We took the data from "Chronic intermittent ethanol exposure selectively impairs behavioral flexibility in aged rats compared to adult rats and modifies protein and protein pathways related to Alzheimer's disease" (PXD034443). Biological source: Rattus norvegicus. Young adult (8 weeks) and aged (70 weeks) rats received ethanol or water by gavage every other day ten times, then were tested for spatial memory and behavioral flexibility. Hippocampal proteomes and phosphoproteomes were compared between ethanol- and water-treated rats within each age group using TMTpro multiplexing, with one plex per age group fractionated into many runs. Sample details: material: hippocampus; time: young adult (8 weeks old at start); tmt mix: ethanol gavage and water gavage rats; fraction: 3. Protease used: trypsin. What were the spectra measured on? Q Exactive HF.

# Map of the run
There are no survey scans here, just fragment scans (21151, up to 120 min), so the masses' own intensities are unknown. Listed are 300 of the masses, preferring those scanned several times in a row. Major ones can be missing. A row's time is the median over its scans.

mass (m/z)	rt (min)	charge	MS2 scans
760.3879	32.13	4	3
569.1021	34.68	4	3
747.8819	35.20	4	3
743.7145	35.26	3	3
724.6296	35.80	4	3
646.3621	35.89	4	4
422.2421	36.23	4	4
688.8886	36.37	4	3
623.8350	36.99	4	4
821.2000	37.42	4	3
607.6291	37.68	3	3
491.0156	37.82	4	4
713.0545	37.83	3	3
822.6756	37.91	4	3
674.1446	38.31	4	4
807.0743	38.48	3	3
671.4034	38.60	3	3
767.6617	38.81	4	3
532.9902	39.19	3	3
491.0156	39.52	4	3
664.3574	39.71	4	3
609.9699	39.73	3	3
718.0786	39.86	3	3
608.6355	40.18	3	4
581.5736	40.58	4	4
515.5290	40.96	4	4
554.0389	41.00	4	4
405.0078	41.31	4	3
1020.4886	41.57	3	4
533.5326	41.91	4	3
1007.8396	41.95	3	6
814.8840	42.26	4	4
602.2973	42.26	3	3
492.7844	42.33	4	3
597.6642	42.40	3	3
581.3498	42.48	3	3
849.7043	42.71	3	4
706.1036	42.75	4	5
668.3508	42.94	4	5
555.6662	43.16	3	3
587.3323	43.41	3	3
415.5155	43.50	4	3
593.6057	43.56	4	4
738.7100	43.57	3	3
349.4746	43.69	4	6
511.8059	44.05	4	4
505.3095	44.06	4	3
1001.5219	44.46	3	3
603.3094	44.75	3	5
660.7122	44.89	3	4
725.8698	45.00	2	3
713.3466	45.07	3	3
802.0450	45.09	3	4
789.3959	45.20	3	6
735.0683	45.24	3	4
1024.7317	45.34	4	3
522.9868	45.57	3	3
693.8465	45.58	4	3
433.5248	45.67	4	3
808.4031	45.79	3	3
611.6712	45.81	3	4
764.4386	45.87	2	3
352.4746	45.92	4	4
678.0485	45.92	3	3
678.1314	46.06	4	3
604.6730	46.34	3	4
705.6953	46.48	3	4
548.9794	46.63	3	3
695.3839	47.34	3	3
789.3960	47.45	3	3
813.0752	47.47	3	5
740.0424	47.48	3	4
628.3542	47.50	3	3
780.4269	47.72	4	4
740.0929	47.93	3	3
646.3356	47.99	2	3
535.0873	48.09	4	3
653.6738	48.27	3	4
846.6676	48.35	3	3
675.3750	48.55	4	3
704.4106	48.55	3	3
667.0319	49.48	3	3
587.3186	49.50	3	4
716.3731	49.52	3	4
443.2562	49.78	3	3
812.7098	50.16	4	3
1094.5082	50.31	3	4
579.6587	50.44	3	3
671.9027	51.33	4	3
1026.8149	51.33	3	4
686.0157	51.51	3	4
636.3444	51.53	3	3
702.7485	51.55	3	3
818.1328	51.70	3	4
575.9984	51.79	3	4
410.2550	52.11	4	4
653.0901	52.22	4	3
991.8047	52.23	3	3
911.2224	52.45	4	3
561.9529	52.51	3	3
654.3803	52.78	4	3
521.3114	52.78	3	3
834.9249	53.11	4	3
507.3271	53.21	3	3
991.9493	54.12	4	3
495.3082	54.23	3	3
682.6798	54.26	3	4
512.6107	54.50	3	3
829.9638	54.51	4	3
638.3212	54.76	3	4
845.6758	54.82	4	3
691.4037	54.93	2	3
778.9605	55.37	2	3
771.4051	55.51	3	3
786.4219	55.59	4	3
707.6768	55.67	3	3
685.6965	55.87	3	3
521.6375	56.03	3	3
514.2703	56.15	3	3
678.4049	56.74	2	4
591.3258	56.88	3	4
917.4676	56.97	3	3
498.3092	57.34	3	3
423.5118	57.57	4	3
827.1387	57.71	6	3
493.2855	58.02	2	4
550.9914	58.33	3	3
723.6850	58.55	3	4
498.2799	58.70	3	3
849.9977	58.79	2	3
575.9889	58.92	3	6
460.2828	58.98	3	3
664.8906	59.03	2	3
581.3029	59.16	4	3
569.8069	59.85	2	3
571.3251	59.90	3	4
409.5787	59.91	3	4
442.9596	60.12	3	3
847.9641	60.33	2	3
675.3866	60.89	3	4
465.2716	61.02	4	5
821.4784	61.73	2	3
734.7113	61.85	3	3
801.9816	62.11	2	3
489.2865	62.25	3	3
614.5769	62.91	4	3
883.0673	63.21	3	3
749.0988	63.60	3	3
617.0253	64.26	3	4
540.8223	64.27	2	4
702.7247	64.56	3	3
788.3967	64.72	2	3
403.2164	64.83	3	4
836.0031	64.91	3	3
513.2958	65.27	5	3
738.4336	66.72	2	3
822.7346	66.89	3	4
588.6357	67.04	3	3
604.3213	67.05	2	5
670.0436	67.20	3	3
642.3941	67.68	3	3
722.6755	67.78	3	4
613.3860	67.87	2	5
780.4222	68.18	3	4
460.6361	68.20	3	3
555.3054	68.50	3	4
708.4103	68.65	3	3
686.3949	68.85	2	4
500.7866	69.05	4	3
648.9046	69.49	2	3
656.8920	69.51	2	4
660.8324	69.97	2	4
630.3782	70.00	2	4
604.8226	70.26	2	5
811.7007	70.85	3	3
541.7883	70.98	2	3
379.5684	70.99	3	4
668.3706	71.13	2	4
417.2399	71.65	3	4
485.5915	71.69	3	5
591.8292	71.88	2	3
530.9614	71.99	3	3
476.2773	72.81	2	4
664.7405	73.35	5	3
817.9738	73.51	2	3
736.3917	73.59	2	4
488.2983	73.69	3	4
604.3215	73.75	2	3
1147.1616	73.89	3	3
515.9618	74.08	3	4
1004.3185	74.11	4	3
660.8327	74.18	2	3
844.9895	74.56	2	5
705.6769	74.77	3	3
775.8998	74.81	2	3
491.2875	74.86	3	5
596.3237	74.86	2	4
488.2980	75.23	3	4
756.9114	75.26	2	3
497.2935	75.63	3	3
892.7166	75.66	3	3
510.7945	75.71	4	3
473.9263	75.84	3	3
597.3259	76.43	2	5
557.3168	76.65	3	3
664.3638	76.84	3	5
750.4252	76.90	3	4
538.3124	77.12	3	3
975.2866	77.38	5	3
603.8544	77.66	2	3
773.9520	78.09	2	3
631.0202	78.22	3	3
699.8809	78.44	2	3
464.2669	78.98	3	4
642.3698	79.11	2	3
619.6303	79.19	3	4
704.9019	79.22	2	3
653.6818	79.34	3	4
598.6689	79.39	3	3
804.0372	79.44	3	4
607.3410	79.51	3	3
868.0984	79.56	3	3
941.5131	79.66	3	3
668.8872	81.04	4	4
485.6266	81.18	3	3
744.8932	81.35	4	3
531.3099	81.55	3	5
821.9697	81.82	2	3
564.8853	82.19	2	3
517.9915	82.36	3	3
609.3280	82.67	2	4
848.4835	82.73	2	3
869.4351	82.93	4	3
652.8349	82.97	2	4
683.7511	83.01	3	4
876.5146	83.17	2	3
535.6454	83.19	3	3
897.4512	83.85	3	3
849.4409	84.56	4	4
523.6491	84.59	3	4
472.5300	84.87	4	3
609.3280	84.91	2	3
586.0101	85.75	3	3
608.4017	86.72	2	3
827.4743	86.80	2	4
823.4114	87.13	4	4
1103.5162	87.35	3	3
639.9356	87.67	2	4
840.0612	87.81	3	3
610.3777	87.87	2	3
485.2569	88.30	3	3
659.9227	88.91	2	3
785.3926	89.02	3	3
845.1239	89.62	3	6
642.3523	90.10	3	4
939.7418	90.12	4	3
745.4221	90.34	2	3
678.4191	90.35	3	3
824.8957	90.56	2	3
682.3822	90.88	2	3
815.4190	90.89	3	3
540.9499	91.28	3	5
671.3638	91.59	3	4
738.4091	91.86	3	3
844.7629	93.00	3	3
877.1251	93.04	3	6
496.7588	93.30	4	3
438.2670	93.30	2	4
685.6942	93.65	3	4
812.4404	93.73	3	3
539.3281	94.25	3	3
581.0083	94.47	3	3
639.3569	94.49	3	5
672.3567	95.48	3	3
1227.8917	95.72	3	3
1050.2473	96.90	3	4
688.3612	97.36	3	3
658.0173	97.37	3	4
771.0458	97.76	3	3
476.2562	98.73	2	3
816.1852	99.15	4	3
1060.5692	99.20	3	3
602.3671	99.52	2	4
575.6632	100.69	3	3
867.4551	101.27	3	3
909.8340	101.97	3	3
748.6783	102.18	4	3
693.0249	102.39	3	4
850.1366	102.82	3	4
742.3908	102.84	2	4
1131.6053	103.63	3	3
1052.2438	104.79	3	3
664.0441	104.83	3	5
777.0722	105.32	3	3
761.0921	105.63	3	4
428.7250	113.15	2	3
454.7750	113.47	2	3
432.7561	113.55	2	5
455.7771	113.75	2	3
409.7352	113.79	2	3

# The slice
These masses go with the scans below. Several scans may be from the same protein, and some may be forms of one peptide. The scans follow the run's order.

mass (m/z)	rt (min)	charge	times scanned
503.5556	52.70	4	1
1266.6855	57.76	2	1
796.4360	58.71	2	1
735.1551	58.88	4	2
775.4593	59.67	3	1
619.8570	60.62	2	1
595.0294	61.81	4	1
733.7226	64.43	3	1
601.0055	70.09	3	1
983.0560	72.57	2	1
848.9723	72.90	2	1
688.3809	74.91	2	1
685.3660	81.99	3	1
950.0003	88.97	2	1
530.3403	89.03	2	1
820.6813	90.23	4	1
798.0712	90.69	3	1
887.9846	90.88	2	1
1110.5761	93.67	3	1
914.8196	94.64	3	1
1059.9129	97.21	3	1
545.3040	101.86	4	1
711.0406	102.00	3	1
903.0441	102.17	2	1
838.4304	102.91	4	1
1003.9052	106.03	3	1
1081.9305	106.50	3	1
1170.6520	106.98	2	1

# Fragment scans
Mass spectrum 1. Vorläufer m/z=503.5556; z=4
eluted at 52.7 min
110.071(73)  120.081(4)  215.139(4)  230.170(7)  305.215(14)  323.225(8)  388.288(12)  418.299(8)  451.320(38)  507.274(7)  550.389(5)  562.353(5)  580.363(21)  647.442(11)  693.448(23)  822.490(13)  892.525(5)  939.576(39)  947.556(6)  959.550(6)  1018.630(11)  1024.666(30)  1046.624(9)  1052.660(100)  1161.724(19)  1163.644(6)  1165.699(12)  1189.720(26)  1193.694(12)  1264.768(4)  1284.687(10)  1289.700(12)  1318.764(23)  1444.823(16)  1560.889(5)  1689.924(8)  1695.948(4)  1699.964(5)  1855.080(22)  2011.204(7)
Marked peaks: imm(H) at 110.071; whole tag at 305.215; y1 at 451.320; b2 at 507.274; y2-H2O at 562.353; y2 at 580.363; y3 at 693.448; y4 at 822.490; b3 at 939.576; y5 at 959.550; a4 at 1024.666; b4 at 1052.660; a5 at 1161.724; b5 at 1189.720; b6 at 1318.764; b8 at 1560.889; precursor at 2011.204
Suggested sequence: [+304.2071]-SDK[+304.2071]LHELEK[+304.2071]
Assignment confidence: 99%

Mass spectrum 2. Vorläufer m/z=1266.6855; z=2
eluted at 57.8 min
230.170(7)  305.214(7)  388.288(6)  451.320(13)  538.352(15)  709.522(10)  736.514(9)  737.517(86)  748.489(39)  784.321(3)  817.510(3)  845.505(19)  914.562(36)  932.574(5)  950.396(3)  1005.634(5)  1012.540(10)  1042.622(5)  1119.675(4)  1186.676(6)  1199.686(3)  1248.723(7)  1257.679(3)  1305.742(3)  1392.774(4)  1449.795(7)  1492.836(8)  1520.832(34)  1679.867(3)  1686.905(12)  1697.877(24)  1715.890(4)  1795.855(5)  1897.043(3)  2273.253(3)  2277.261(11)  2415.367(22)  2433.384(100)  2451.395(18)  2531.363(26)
Marked peaks: whole tag at 305.214; y1 at 451.320; y2 at 538.352; a1 at 709.522; b1 at 737.517; y4 at 748.489; y5-H3PO4 at 817.510; y6-H3PO4 at 914.562; b4 at 1005.634; y6 at 1012.540; y8-H3PO4 at 1042.622; b5 at 1119.675; y10-H3PO4 at 1186.676; b6 at 1248.723; precursor-H2O 2+ at 1257.679; b7 at 1305.742; b8 at 1392.774; b9 at 1449.795; a10 at 1492.836; b10 at 1520.832; b12-H3PO4 at 1686.905; y15-H3PO4 at 1697.877; y15 at 1795.855; b14-H3PO4 at 1897.043
Suggested sequence: [+304.2071]-K[+304.2071]PGNNEGSGAPS[+79.9663]PLSK[+304.2071]
Assignment confidence: 99%

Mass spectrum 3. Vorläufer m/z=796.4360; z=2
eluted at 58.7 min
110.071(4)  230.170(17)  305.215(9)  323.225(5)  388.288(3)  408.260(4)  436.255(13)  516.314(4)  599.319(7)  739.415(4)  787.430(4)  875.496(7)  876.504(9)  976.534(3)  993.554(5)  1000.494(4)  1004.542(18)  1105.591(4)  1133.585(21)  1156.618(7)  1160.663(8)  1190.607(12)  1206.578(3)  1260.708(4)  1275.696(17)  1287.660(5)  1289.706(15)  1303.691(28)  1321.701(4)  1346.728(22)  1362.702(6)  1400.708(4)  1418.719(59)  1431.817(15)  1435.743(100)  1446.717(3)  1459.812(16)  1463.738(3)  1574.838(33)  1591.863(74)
Marked peaks: whole tag at 305.215; a1 at 408.260; b1 at 436.255; b2 at 599.319; precursor-H2O 2+ at 787.430; y6-NH3 at 976.534; y6 at 993.554; y7 at 1156.618; b4 at 1160.663; b5 at 1289.706; b6 at 1346.728; a7 at 1431.817; b7 at 1459.812; precursor at 1591.863
Suggested sequence: [+304.2071]-MYK[+304.2071]EEGLN
Assignment confidence: 99%

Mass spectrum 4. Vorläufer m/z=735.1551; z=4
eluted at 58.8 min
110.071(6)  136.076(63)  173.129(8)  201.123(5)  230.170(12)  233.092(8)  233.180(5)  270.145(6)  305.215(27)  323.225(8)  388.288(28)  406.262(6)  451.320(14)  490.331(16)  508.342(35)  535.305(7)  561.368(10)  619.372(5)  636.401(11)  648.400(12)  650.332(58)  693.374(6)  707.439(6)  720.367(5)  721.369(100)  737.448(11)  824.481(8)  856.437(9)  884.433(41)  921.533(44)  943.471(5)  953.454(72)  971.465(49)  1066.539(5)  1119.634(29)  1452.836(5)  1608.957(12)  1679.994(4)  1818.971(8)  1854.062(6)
Marked peaks: imm(Y) at 136.076; int SI-CO at 173.129; int SI at 201.123; whole tag at 305.215; b1 at 406.262; y1 at 451.320; y2-H2O at 490.331; y2 at 508.342; b2 at 535.305; int AGK[+304.2071] at 561.368; y3-NH3 at 619.372; y3 at 636.401; int SAGK[+304.2071] at 648.400; b3 at 650.332; a4 at 693.374; b4 at 721.369; y4 at 737.448; y5 at 824.481; a5 at 856.437; b5 at 884.433; y6 at 921.533; a6 at 943.471; b6-H2O at 953.454; b6 at 971.465; b7-H2O at 1066.539; y8 at 1119.634; y10 at 1608.957; y11 at 1679.994; b12 at 1818.971; y13 at 1854.062
Suggested sequence: [+304.2071]-TEDAYSISSAGK[+304.2071]PTPSTQGK[+304.2071]
Assignment confidence: 99%

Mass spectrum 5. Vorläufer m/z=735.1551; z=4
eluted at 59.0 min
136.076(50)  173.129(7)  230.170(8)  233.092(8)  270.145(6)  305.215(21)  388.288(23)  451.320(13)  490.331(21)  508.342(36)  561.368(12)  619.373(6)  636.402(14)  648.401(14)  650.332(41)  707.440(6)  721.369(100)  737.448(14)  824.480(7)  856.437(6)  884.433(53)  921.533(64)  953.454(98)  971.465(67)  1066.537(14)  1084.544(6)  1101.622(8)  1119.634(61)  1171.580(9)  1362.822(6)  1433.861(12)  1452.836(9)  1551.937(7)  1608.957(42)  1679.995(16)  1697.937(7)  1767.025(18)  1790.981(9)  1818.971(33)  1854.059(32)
Same precursor as scan 4 and at about the same time. The peaks in common include that scan's y3, y4, y5, y6, y8, y10, y11 and y13.
Marked peaks: imm(Y) at 136.076; whole tag at 305.215; y1 at 451.320; y2-H2O at 490.331; y2 at 508.342; int AGK[+304.2071] at 561.368; y3-NH3 at 619.373; y3 at 636.402; int SAGK[+304.2071] at 648.401; b3 at 650.332; b4 at 721.369; y4 at 737.448; y5 at 824.480; a5 at 856.437; b5 at 884.433; y6 at 921.533; b6-H2O at 953.454; b6 at 971.465; b7-H2O at 1066.537; b7 at 1084.544; y8-H2O at 1101.622; y8 at 1119.634; b8 at 1171.580; y9 at 1551.937; y10 at 1608.957; y11 at 1679.995; y12 at 1767.025; a12 at 1790.981; b12 at 1818.971; y13 at 1854.059
Suggested sequence: [+304.2071]-TEDAYSISSAGK[+304.2071]PTPSTQGK[+304.2071]
Assignment confidence: 99%

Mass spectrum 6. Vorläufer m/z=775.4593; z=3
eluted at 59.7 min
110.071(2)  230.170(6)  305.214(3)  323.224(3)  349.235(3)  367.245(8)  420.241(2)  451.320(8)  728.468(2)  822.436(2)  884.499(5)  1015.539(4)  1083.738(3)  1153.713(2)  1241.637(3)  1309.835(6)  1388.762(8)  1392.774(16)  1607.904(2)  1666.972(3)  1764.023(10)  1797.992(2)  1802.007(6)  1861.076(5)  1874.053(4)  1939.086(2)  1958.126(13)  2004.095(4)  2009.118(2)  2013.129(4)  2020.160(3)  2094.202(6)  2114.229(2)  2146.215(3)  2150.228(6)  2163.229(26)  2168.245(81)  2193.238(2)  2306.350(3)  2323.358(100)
Marked peaks: whole tag at 305.214; b3-H2O at 349.235; b3 at 367.245; y1 at 451.320; b8 at 884.499; b9 at 1015.539; y4 at 1083.738; b11 at 1241.637; y6 at 1309.835; y9 at 1666.972; y10 at 1764.023; y11 at 1861.076; b14 at 1874.053; y12 at 1958.126; y13 at 2114.229
Suggested sequence: LPRPPPPEMPESLK[+304.2071]K[+304.2071]
Assignment confidence: 99%

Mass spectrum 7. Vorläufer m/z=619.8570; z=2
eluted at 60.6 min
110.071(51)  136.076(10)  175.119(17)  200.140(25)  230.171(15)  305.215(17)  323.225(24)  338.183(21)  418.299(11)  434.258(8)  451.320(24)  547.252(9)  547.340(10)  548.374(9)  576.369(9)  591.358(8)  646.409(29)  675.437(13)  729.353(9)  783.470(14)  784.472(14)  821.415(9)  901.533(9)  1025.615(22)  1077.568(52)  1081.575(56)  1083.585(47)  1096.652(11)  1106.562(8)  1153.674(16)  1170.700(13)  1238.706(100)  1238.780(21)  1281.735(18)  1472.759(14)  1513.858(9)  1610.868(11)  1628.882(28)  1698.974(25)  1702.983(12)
Marked peaks: imm(Y) at 136.076; y1 at 175.119; whole tag at 305.215; y2 at 338.183; b1 at 418.299; y4-NH3 at 547.252; a3 at 548.374; b3 at 576.369; b4 at 675.437; y7 at 821.415; b6 at 901.533; precursor at 1238.706
Suggested sequence: [+304.2071]-LASVPEYR
Assignment confidence: 90%

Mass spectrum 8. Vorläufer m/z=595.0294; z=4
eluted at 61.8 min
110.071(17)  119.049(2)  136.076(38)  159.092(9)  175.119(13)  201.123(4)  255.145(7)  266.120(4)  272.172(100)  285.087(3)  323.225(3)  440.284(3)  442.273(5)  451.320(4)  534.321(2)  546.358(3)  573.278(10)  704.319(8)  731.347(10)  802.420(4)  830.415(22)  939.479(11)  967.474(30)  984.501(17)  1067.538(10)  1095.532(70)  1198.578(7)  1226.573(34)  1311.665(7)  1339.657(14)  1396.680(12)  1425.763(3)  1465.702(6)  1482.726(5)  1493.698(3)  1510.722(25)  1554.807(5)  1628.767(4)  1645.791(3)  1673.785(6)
Marked peaks: imm(H) at 110.071; imm(Y) at 136.076; imm(W) at 159.092; y1 at 175.119; y2-NH3 at 255.145; y2 at 272.172; b1 at 442.273; y4 at 573.278; y5 at 704.319; b3 at 731.347; a4 at 802.420; b4 at 830.415; a5 at 939.479; b5 at 967.474; a6 at 1067.538; b6 at 1095.532; a7 at 1198.578; b7 at 1226.573; a8 at 1311.665; b8 at 1339.657; b9 at 1396.680; a10 at 1482.726; b10-NH3 at 1493.698; b10 at 1510.722; a11 at 1645.791; b11 at 1673.785
Suggested sequence: [+304.2071]-HC[+57.0215]EVHQMIGNYMWDPR
Assignment confidence: 99%

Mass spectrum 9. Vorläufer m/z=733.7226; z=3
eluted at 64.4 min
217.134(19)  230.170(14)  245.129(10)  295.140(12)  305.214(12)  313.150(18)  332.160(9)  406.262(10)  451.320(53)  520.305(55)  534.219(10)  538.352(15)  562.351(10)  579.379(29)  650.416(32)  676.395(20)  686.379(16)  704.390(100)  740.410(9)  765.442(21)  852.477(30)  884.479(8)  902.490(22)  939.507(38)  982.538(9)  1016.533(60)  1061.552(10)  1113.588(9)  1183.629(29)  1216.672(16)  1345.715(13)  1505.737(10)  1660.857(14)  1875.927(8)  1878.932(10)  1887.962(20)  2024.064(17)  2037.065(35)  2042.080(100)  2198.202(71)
Marked peaks: int PF-CO at 217.134; int PF at 245.129; int PTN-H2O at 295.140; whole tag at 305.214; int PTN at 313.150; int PFS at 332.160; b1 at 406.262; y1 at 451.320; b2 at 520.305; int PFSSD at 534.219; y2-NH3 at 562.351; y2 at 579.379; y3 at 650.416; a4 at 676.395; b4-H2O at 686.379; b4 at 704.390; y4 at 765.442; y5 at 852.477; b6-H2O at 884.479; b6 at 902.490; y6 at 939.507; b7 at 1016.533; b8 at 1113.588; y8 at 1183.629
Suggested sequence: [+304.2071]-TNPSPTNPFSSDAQK[+304.2071]
Assignment confidence: 99%

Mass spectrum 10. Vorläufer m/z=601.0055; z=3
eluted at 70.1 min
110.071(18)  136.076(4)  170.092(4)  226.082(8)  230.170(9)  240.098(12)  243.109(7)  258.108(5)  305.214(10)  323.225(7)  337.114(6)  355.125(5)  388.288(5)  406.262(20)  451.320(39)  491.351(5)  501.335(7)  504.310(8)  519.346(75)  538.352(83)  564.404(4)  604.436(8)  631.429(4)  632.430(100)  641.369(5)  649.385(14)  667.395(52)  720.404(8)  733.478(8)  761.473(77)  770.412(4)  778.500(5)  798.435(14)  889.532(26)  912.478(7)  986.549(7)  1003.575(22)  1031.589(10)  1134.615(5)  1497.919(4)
Marked peaks: int EQ-H2O at 240.098; int QN at 243.109; int EQ at 258.108; whole tag at 305.214; b1 at 406.262; y1 at 451.320; a2 at 491.351; b2-H2O at 501.335; b2 at 519.346; y2 at 538.352; a3 at 604.436; b3 at 632.430; y3-H2O at 649.385; y3 at 667.395; a4 at 733.478; b4 at 761.473; y4 at 798.435; b5 at 889.532; y5 at 912.478; b6-NH3 at 986.549; b6 at 1003.575; b7 at 1134.615
Suggested sequence: [+304.2071]-TLLEQNMESK[+304.2071]
Assignment confidence: 99%

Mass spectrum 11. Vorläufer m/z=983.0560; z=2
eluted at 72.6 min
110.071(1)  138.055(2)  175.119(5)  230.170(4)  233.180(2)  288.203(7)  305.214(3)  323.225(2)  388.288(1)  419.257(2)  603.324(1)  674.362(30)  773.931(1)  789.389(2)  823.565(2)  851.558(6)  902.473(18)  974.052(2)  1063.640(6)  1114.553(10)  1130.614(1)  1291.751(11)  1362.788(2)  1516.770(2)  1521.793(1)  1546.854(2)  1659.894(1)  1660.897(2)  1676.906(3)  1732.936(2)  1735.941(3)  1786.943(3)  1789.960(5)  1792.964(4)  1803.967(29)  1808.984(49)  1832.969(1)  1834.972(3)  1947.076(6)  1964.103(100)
Marked peaks: y1 at 175.119; y2 at 288.203; whole tag at 305.214; b1 at 419.257; y4 at 603.324; y5 at 674.362; y10 2+ at 773.931; y6 at 789.389; a2 at 823.565; b2 at 851.558; y7 at 902.473; precursor-H2O 2+ at 974.052; b4 at 1063.640; y9 at 1114.553; b6 at 1291.751; b7 at 1362.788; y10 at 1546.854; b9-H2O at 1659.894; b9-NH3 at 1660.897
Suggested sequence: [+304.2071]-NK[+304.2071]PDIDAWELR
Assignment confidence: 99%

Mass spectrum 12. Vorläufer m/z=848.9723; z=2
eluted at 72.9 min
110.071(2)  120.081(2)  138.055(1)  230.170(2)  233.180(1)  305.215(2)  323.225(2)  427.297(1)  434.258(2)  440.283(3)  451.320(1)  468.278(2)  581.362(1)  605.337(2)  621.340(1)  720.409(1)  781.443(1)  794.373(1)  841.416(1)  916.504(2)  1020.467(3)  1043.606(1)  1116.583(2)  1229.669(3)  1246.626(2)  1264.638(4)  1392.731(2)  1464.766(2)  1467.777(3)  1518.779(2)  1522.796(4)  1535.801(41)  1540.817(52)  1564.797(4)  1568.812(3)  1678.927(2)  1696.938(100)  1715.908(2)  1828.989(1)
Marked peaks: whole tag at 305.215; a1 at 440.283; y1 at 451.320; b1 at 468.278; b2 at 581.362; b4 at 781.443; y6 at 916.504; y8 at 1116.583; y9 at 1229.669; b9 at 1246.626; precursor at 1696.938
Suggested sequence: [+304.2071]-YLAEVASGEK[+304.2071] with a sodium ion in place of a proton (+21.982 Da) (unlocalised)
Assignment confidence: 40%

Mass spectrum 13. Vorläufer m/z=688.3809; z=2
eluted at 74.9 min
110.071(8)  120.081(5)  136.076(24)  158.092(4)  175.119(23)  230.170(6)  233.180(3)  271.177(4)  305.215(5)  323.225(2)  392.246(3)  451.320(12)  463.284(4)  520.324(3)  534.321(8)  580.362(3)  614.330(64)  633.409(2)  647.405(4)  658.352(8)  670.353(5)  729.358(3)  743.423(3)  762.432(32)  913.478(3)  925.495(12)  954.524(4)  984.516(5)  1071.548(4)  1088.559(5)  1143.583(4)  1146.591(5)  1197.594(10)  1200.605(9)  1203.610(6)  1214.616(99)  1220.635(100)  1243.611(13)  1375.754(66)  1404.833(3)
Marked peaks: imm(Y) at 136.076; y1-NH3 at 158.092; y1 at 175.119; y2-NH3 at 271.177; whole tag at 305.215; b1 at 392.246; b2 at 463.284; b3 at 534.321; y4 at 614.330; b4 at 647.405; y5 at 729.358; b5 at 762.432; y7 at 913.478; b6 at 925.495; y8 at 984.516; b7 at 1088.559; precursor at 1375.754
Suggested sequence: [+304.2071]-SAAIDYYLR
Assignment confidence: 99%

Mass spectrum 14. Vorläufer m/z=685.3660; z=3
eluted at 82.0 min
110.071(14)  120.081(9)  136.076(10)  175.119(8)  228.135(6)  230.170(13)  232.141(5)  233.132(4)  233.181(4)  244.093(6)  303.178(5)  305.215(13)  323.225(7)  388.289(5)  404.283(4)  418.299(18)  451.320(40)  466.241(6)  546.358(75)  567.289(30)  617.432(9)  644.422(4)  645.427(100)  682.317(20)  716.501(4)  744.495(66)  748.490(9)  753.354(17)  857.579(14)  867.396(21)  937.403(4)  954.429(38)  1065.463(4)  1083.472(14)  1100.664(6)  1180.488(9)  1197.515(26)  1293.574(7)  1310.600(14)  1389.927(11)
Marked peaks: imm(Y) at 136.076; y1 at 175.119; int QV at 228.135; y2 at 232.141; int NE at 244.093; y3 at 303.178; whole tag at 305.215; b1 at 418.299; y4 at 466.241; b2 at 546.358; y5 at 567.289; a3 at 617.432; b3 at 645.427; y6 at 682.317; a4 at 716.501; b4 at 744.495; y7 at 753.354; b5 at 857.579; y8 at 867.396; y9-NH3 at 937.403; y9 at 954.429; y10-H2O at 1065.463; y10 at 1083.472; b7 at 1100.664; y11-NH3 at 1180.488; y11 at 1197.515; y12-NH3 at 1293.574; y12 at 1310.600
Suggested sequence: [+304.2071]-LQVVLNESNADTYAGR
Assignment confidence: 99%

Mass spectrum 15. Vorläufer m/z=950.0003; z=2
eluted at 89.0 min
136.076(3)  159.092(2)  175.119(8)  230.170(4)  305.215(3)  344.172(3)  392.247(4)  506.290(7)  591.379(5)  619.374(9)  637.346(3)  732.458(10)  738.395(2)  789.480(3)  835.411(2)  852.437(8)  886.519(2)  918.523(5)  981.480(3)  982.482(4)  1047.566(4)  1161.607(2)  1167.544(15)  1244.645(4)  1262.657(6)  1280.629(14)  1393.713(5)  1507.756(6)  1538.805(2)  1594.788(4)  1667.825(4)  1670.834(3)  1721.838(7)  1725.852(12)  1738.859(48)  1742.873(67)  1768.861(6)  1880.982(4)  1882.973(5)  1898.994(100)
Marked peaks: imm(Y) at 136.076; imm(W) at 159.092; y1 at 175.119; whole tag at 305.215; y2-NH3 at 344.172; b1 at 392.247; b2 at 506.290; a3 at 591.379; b3 at 619.374; y4 at 637.346; b4 at 732.458; y5 at 738.395; b5 at 789.480; y6-NH3 at 835.411; y6 at 852.437; b6 at 918.523; y7 at 981.480; y7 isotope at 982.482; b7 at 1047.566; b8 at 1161.607; y9 at 1167.544; b9-H2O at 1244.645; b9 at 1262.657; y10 at 1280.629; y11 at 1393.713; y12 at 1507.756; b11 at 1538.805; precursor at 1898.994
Suggested sequence: [+304.2071]-SNILGEENTYLWR
Assignment confidence: 99%

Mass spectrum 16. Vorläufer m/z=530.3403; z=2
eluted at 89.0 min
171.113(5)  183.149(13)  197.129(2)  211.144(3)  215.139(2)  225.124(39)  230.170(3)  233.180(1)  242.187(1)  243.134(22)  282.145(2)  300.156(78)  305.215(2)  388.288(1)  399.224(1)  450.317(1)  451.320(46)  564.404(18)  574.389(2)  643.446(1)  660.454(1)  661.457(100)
Marked peaks: int IG at 171.113; int PI-CO at 183.149; int VP at 197.129; int PI at 211.144; a2 at 215.139; b2-H2O at 225.124; b2 at 243.134; b3-H2O at 282.145; b3 at 300.156; whole tag at 305.215; b4 at 399.224; y1 at 451.320; y2 at 564.404; y3-H2O at 643.446; y3 at 661.457
Suggested sequence: [+42.0106]-SIGVPIK[+304.2071]
Assignment confidence: 99%

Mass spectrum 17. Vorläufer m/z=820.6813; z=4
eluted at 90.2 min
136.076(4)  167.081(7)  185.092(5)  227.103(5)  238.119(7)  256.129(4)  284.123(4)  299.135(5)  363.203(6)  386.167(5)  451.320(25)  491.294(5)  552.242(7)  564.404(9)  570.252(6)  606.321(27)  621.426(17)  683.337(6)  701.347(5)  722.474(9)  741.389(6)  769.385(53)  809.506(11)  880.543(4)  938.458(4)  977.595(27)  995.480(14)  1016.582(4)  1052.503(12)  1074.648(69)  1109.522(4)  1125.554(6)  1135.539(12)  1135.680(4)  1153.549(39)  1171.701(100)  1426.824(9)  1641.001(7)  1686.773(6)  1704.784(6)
Marked peaks: imm(Y) at 136.076; int PS-H2O at 167.081; int PS at 185.092; int PE at 227.103; int GTP-H2O at 238.119; int GTP at 256.129; int PEG at 284.123; int PSGG at 299.135; int APPP at 363.203; int PSGGS at 386.167; y1 at 451.320; b1 at 491.294; y2 at 564.404; b2 at 606.321; y3 at 621.426; y4 at 722.474; a3 at 741.389; b3 at 769.385; y5 at 809.506; y6 at 880.543; y7 at 977.595; b5 at 995.480; b6 at 1052.503; y8 at 1074.648; a7 at 1125.554; b7-H2O at 1135.539; b7 at 1153.549; y9 at 1171.701; y12 at 1426.824
Suggested sequence: [+304.2071]-WDYPEGTPSGGSTTLPSAPPPASTGLK[+304.2071]
Assignment confidence: 99%

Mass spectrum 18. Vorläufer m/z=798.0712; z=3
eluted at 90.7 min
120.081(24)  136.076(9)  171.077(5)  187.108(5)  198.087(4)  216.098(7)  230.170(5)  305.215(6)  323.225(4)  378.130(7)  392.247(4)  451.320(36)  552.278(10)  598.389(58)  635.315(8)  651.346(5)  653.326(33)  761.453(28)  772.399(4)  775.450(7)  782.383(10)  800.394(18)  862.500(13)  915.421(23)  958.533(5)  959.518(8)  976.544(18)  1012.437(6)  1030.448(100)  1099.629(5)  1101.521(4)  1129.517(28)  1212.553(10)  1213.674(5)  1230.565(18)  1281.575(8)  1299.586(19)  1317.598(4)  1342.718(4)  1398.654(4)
Marked peaks: imm(F) at 120.081; imm(Y) at 136.076; int SV at 187.108; int NT-H2O at 198.087; int NT at 216.098; whole tag at 305.215; int FDD at 378.130; b1 at 392.247; y1 at 451.320; b2 at 552.278; y2 at 598.389; b3-H2O at 635.315; b3 at 653.326; y3 at 761.453; a4 at 772.399; b4-H2O at 782.383; b4 at 800.394; y4 at 862.500; b5 at 915.421; y5-H2O at 958.533; y5-NH3 at 959.518; y5 at 976.544; b6-H2O at 1012.437; b6 at 1030.448; a7 at 1101.521; b7 at 1129.517; b8-H2O at 1212.553; b8 at 1230.565; b9-H2O at 1299.586; b9 at 1317.598; b10-H2O at 1398.654
Suggested sequence: [+304.2071]-SC[+57.0215]TFDDVTSVNTYFK[+304.2071]
Assignment confidence: 99%

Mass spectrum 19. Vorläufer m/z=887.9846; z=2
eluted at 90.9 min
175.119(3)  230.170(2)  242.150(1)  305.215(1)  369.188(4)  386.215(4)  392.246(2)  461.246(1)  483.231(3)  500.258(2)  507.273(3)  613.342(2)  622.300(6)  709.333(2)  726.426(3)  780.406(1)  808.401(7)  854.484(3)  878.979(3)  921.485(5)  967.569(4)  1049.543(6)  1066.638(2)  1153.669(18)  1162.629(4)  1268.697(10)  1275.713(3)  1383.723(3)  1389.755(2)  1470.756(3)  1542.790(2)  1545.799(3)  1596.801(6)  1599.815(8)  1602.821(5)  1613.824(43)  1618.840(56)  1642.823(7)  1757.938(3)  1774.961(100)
Marked peaks: y1 at 175.119; whole tag at 305.215; y3-NH3 at 369.188; y3 at 386.215; b1 at 392.246; y4-NH3 at 483.231; y4 at 500.258; b2 at 507.273; y5 at 613.342; b3 at 622.300; b4 at 709.333; y6 at 726.426; a5 at 780.406; b5 at 808.401; y7 at 854.484; precursor-H2O 2+ at 878.979; b6 at 921.485; y8 at 967.569; b7 at 1049.543; y9 at 1066.638; y10 at 1153.669; b8 at 1162.629; y11 at 1268.697; b9 at 1275.713; y12 at 1383.723; b10 at 1389.755; precursor at 1774.961
Suggested sequence: [+304.2071]-SDDSVIQLLNPNR
Assignment confidence: 99%

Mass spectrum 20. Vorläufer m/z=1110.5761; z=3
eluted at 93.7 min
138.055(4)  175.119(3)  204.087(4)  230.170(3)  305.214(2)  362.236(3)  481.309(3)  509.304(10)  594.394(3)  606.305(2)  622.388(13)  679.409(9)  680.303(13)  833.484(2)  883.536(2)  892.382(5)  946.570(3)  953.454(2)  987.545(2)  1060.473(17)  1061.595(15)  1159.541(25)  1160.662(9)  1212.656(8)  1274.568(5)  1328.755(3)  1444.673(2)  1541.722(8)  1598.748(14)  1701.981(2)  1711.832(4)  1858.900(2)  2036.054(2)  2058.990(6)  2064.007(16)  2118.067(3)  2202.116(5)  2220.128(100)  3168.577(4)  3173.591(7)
Marked peaks: y1 at 175.119; whole tag at 305.214; b3 at 606.305; b6 at 953.454; y8 at 987.545; y10 at 1212.656; y12 at 1701.981; b14 at 2118.067
Suggested sequence: [+304.2071]-EGDAFELTC[+57.0215]EATGK[+304.2071]PQPVMVTWVR
Assignment confidence: 90%

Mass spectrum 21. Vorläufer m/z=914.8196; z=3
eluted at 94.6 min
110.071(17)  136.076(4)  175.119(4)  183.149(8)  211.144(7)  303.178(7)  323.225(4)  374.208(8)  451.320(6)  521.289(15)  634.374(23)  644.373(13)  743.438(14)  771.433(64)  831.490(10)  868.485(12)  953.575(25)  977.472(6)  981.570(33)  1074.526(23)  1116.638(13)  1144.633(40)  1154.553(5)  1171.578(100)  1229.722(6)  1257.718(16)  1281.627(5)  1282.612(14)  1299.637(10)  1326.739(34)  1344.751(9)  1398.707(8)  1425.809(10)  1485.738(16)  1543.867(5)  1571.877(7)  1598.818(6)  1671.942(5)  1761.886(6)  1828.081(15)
Marked peaks: imm(H) at 110.071; imm(Y) at 136.076; y1 at 175.119; int PI-CO at 183.149; int PI at 211.144; y2 at 303.178; int PIY at 374.208; b2 at 521.289; b3 at 634.374; y5 at 644.373; a4 at 743.438; b4 at 771.433; b5 at 868.485; a6 at 953.575; y8 at 977.472; b6 at 981.570; y9 at 1074.526; a7 at 1116.638; b7 at 1144.633; y10-NH3 at 1154.553; y10 at 1171.578; a8 at 1229.722; b8 at 1257.718; y11-H2O at 1281.627; y11-NH3 at 1282.612; y11 at 1299.637; b9-H2O at 1326.739; b9 at 1344.751; y12 at 1398.707; b10-H2O at 1425.809; y13 at 1485.738; b11 at 1571.877; y14 at 1598.818; y15 at 1761.886
Suggested sequence: [+304.2071]-TDLHPIYISVQPPSMDVLEQR
Assignment confidence: 99%

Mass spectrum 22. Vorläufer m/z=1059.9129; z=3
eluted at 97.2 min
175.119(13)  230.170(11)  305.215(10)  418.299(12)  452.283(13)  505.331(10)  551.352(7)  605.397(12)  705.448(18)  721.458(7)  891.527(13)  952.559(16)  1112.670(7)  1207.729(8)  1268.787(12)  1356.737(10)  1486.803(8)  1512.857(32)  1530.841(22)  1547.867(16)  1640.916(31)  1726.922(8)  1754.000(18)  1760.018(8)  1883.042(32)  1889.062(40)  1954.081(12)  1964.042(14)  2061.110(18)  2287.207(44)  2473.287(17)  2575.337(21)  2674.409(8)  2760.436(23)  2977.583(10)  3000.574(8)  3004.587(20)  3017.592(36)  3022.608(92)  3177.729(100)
Marked peaks: y1 at 175.119; whole tag at 305.215; b1 at 418.299; b2 at 505.331; b4 at 705.448; b5 at 891.527; y10 at 952.559; y12 at 1207.729; y15-NH3 at 1530.841; y15 at 1547.867; y17 at 1760.018; y18 at 1889.062; y20 at 2061.110; y22 at 2287.207; y23 at 2473.287; y26 at 2760.436; precursor at 3177.729
Suggested sequence: [+304.2071]-LSVTWPEGDELVPNEVRPAGTPIGALR
Assignment confidence: 90%

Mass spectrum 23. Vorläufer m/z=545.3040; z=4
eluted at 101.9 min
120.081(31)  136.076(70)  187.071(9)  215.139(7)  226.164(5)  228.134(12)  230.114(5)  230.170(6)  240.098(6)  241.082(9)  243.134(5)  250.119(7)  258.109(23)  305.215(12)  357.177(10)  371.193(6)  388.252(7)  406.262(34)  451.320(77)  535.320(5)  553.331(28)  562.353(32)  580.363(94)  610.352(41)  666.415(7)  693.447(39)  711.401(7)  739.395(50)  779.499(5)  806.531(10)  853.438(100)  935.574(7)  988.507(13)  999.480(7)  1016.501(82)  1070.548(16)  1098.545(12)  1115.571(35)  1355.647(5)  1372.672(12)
Marked peaks: imm(F) at 120.081; imm(Y) at 136.076; int GE at 187.071; int EL-CO at 215.139; y1 2+ at 226.164; int VQ at 228.134; int QE-CO at 230.114; int QE-H2O at 240.098; int EL at 243.134; int QE at 258.109; whole tag at 305.215; int VQE at 357.177; int QEL at 371.193; b1 at 406.262; y1 at 451.320; b2-H2O at 535.320; b2 at 553.331; y2-H2O at 562.353; y2 at 580.363; b3 at 610.352; y3 at 693.447; y9-H2O 2+ at 711.401; b4 at 739.395; y4 at 806.531; b5 at 853.438; y5 at 935.574; a6 at 988.507; b6-NH3 at 999.480; b6 at 1016.501; b7-NH3 at 1098.545; b7 at 1115.571; b9-NH3 at 1355.647; b9 at 1372.672
Suggested sequence: [+304.2071]-TFGENYVQELLEK[+304.2071]
Assignment confidence: 99%

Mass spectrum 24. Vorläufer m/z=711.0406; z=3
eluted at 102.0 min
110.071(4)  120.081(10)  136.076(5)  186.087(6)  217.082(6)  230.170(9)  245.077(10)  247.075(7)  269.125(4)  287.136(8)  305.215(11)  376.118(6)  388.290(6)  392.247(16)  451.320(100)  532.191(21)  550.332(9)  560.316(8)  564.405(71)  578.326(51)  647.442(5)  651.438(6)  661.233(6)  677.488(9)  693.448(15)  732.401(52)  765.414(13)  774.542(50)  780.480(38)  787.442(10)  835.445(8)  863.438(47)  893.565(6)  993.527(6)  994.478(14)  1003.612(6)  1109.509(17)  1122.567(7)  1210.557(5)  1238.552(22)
Marked peaks: int SE at 217.082; int DE at 245.077; int MD at 247.075; whole tag at 305.215; int MDE at 376.118; b1 at 392.247; y1 at 451.320; int PGMMD at 532.191; a2 at 550.332; b2-H2O at 560.316; y2 at 564.405; b2 at 578.326; int PGMMDE at 661.233; y3 at 693.448; b4 at 732.401; y4 at 780.480; a5 at 835.445; b5 at 863.438; y5 at 893.565; b6 at 994.478; b7 at 1109.509; a8 at 1210.557; b8 at 1238.552
Suggested sequence: [+304.2071]-SWPGMMDELSELK[+304.2071]
Assignment confidence: 99%

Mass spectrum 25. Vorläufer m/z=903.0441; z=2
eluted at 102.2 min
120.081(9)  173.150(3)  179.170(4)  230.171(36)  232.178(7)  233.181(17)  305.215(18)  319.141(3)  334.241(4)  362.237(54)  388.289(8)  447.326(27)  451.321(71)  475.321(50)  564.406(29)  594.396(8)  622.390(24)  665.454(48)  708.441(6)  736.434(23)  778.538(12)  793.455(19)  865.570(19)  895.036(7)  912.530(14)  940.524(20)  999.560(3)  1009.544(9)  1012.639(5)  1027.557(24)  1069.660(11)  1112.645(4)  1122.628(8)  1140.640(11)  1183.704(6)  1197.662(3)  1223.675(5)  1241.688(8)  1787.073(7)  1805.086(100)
Marked peaks: imm(F) at 120.081; whole tag at 305.215; int FNG at 319.141; a1 at 334.241; b1 at 362.237; a2 at 447.326; y1 at 451.321; b2 at 475.321; y2 at 564.406; a3 at 594.396; b3 at 622.390; y3 at 665.454; a4 at 708.441; b4 at 736.434; y4 at 778.538; b5 at 793.455; y5 at 865.570; a6 at 912.530; b6 at 940.524; a7 at 999.560; b7-H2O at 1009.544; y6 at 1012.639; b7 at 1027.557; y7 at 1069.660; a8 at 1112.645; b8-H2O at 1122.628; b8 at 1140.640; y8 at 1183.704; b9-H2O at 1223.675; b9 at 1241.688; precursor at 1805.086
Suggested sequence: [+304.2071]-GIFNGFSITLK[+304.2071]
Assignment confidence: 99%

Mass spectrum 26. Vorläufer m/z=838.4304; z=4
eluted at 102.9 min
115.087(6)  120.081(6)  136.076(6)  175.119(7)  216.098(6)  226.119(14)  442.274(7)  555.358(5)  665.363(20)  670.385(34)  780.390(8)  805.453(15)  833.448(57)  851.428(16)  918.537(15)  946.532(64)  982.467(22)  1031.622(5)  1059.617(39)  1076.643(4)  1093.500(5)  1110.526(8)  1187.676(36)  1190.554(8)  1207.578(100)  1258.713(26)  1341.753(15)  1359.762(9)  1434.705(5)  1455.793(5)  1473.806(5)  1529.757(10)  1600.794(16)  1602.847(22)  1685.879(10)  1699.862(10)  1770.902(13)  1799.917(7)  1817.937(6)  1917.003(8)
Marked peaks: imm(F) at 120.081; imm(Y) at 136.076; y1 at 175.119; int TN at 216.098; y3 2+ at 226.119; b1 at 442.274; b2 at 555.358; y5 at 665.363; b3 at 670.385; y6 at 780.390; a4 at 805.453; b4 at 833.448; y7 at 851.428; a5 at 918.537; b5 at 946.532; y8 at 982.467; a6 at 1031.622; b6 at 1059.617; y9-NH3 at 1093.500; y9 at 1110.526; b7 at 1187.676; y10-NH3 at 1190.554; y10 at 1207.578; b8 at 1258.713; b9-H2O at 1341.753; b9 at 1359.762; y12 at 1434.705; b10-H2O at 1455.793; b10 at 1473.806; b11 at 1602.847; b12-H2O at 1685.879; b13-H2O at 1799.917; b13 at 1817.937; b14 at 1917.003
Suggested sequence: [+304.2071]-HLDYLIQATNETNVNIPQMADTLFER
Assignment confidence: 99%

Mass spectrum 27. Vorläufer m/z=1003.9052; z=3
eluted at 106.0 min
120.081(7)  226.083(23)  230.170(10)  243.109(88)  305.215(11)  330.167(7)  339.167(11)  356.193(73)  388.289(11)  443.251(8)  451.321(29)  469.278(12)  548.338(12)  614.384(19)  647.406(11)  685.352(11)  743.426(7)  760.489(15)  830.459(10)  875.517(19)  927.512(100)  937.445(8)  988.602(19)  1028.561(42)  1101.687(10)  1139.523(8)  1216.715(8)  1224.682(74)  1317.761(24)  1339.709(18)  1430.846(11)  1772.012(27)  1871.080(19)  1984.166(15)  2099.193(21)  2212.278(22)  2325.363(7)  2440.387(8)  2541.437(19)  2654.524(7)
Marked peaks: b2-NH3 at 226.083; b2 at 243.109; whole tag at 305.215; int ITD at 330.167; b3-NH3 at 339.167; b3 at 356.193; int LITD at 443.251; y1 at 451.321; b4 at 469.278; int K[+304.2071]D at 548.338; y2 at 614.384; int VK[+304.2071]D at 647.406; b6 at 685.352; y3 at 743.426; int DIVK[+304.2071] at 760.489; y4 at 830.459; y5 at 927.512; y6 at 1028.561; y8 at 1224.682; y9 at 1339.709; y10 at 1772.012; y11 at 1871.080; y12 at 1984.166; y13 at 2099.193; y14 at 2212.278; y15 at 2325.363; y16 at 2440.387; y17 at 2541.437; y18 at 2654.524
Suggested sequence: NQLITDIIDIVK[+304.2071]DPVTPSEYK[+304.2071]
Assignment confidence: 99%

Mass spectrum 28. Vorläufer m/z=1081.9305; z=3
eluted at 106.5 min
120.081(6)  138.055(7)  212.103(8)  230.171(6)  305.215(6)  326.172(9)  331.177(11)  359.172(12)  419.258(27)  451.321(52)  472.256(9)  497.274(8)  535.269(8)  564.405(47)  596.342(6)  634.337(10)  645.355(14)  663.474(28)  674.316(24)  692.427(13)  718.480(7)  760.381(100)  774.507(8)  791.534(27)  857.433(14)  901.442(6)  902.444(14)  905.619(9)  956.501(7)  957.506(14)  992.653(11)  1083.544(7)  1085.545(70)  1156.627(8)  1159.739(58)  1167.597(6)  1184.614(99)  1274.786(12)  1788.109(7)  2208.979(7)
Marked peaks: imm(F) at 120.081; int NP at 212.103; whole tag at 305.215; int PVE at 326.172; int PGGF at 359.172; b1 at 419.258; y1 at 451.321; int PGGFL at 472.256; int PASLQ at 497.274; y2 at 564.405; int PASLQV at 596.342; b3 at 645.355; y3 at 663.474; b4 at 760.381; y4-NH3 at 774.507; y4 at 791.534; b5 at 857.433; b6 at 956.501; b7 at 1085.545; a8 at 1156.627; y8 at 1159.739; b8-NH3 at 1167.597; b8 at 1184.614
Suggested sequence: [+304.2071]-NPEDPVEVPGGFLSDLNPASLQVIK[+304.2071]
Assignment confidence: 99%

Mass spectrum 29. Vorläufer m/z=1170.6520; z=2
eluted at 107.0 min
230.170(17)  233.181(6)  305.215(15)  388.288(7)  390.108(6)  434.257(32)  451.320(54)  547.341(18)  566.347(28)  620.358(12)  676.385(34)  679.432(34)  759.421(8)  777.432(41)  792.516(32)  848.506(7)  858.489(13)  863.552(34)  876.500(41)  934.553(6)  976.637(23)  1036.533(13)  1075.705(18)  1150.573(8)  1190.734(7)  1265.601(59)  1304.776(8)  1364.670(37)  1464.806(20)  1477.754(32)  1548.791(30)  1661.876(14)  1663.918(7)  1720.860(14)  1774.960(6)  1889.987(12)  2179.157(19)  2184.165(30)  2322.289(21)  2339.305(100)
Marked peaks: whole tag at 305.215; int C[+57.0215]ND at 390.108; b1 at 434.257; y1 at 451.320; b2 at 547.341; y2 at 566.347; b3 at 676.385; y3 at 679.432; b4-H2O at 759.421; b4 at 777.432; y4 at 792.516; a5 at 848.506; b5-H2O at 858.489; y5 at 863.552; b5 at 876.500; y6 at 976.637; b6 at 1036.533; y7 at 1075.705; b7 at 1150.573; y8 at 1190.734; b8 at 1265.601; y9 at 1304.776; b9 at 1364.670; y10 at 1464.806; b10 at 1477.754; b11 at 1548.791; b12 at 1661.876; b13 at 1774.960; b14 at 1889.987
Suggested sequence: [+304.2071]-ELETVC[+57.0215]NDVLALLDK[+304.2071]
Assignment confidence: 99%

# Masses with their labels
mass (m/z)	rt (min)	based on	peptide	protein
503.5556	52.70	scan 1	[+304.2071]-SDK[+304.2071]LHELEK[+304.2071]	Ccdc88a
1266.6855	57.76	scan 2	[+304.2071]-K[+304.2071]PGNNEGSGAPS[+79.9663]PLSK[+304.2071]	Snap91
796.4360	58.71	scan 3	[+304.2071]-MYK[+304.2071]EEGLN	Slc25a3
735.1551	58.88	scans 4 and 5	[+304.2071]-TEDAYSISSAGK[+304.2071]PTPSTQGK[+304.2071]	Ccdc88a
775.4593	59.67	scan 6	LPRPPPPEMPESLK[+304.2071]K[+304.2071]	Slc25a3
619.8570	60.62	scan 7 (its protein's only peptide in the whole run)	[+304.2071]-LASVPEYR	Foxk1 (rests on one peptide)
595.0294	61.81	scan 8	[+304.2071]-HC[+57.0215]EVHQMIGNYMWDPR	Enpp6
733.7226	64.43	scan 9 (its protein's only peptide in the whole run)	[+304.2071]-TNPSPTNPFSSDAQK[+304.2071]	Numb (rests on one peptide)
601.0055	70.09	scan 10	[+304.2071]-TLLEQNMESK[+304.2071]	Ccdc88a
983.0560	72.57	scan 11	[+304.2071]-NK[+304.2071]PDIDAWELR	Cox5a
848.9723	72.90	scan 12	[+304.2071]-YLAEVASGEK[+304.2071] and a sodium ion in place of a proton (+21.982 Da), position not fixed by the fragments (only a guess)	Ywhah, if the peptide is right
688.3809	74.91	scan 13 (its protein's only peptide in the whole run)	[+304.2071]-SAAIDYYLR	Timm22 (rests on one peptide)
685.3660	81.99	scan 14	[+304.2071]-LQVVLNESNADTYAGR	Smchd1
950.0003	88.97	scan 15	[+304.2071]-SNILGEENTYLWR	Slc25a3
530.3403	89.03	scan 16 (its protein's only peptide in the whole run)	[+42.0106]-SIGVPIK[+304.2071]	Snrpd3 (rests on one peptide)
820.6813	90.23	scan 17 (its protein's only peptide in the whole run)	[+304.2071]-WDYPEGTPSGGSTTLPSAPPPASTGLK[+304.2071]	Nbdy (rests on one peptide)
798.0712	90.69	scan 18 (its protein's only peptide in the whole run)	[+304.2071]-SC[+57.0215]TFDDVTSVNTYFK[+304.2071]	Sv2c (rests on one peptide)
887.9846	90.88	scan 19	[+304.2071]-SDDSVIQLLNPNR	Cadm1
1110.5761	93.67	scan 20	[+304.2071]-EGDAFELTC[+57.0215]EATGK[+304.2071]PQPVMVTWVR	Cadm1
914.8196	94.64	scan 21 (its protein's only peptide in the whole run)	[+304.2071]-TDLHPIYISVQPPSMDVLEQR	Guk1 (rests on one peptide)
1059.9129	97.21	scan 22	[+304.2071]-LSVTWPEGDELVPNEVRPAGTPIGALR	Smchd1
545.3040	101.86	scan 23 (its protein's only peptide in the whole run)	[+304.2071]-TFGENYVQELLEK[+304.2071]	Plpbp (rests on one peptide)
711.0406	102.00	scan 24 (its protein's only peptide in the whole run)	[+304.2071]-SWPGMMDELSELK[+304.2071]	Dpy19l3 (rests on one peptide)
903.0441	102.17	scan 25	[+304.2071]-GIFNGFSITLK[+304.2071]	Slc25a3
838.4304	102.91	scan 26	[+304.2071]-HLDYLIQATNETNVNIPQMADTLFER	Snap91
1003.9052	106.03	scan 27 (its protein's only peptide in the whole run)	NQLITDIIDIVK[+304.2071]DPVTPSEYK[+304.2071]	Pitpnm2 (rests on one peptide)
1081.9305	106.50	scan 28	[+304.2071]-NPEDPVEVPGGFLSDLNPASLQVIK[+304.2071]	Qars1
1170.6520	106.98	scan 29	[+304.2071]-ELETVC[+57.0215]NDVLALLDK[+304.2071]	Ywhah

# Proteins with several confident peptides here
- Scans 1, 4, 5 and 10: 3 peptides of Coiled coil domain containing 88A (Ccdc88a, A0ABK0LW68). These scans cover residues 374-382, 1340-1349 and 1763-1782 of its 2016 residues.
- Scans 2 and 26: 2 peptides of Clathrin coat assembly protein AP180 (Snap91, Q05140). These scans cover residues 41-66 and 289-304 of its 915 residues.
- Scans 3, 6, 15 and 25: 4 peptides of Solute carrier family 25 member 3 (Slc25a3, P16036). These scans cover residues 96-106, 143-155, 201-208 and 336-350 of its 356 residues.
- Scans 14 and 22: 2 peptides of Structural maintenance of chromosomes flexible hinge domain containing 1 (Smchd1, A0A8I6GAU4). These scans cover residues 779-805 and 878-893 of its 2092 residues.
- Scans 19 and 20: 2 peptides of Cell adhesion molecule 1 (Cadm1, Q6AYP5). These scans cover residues 72-84 and 262-285 of its 476 residues.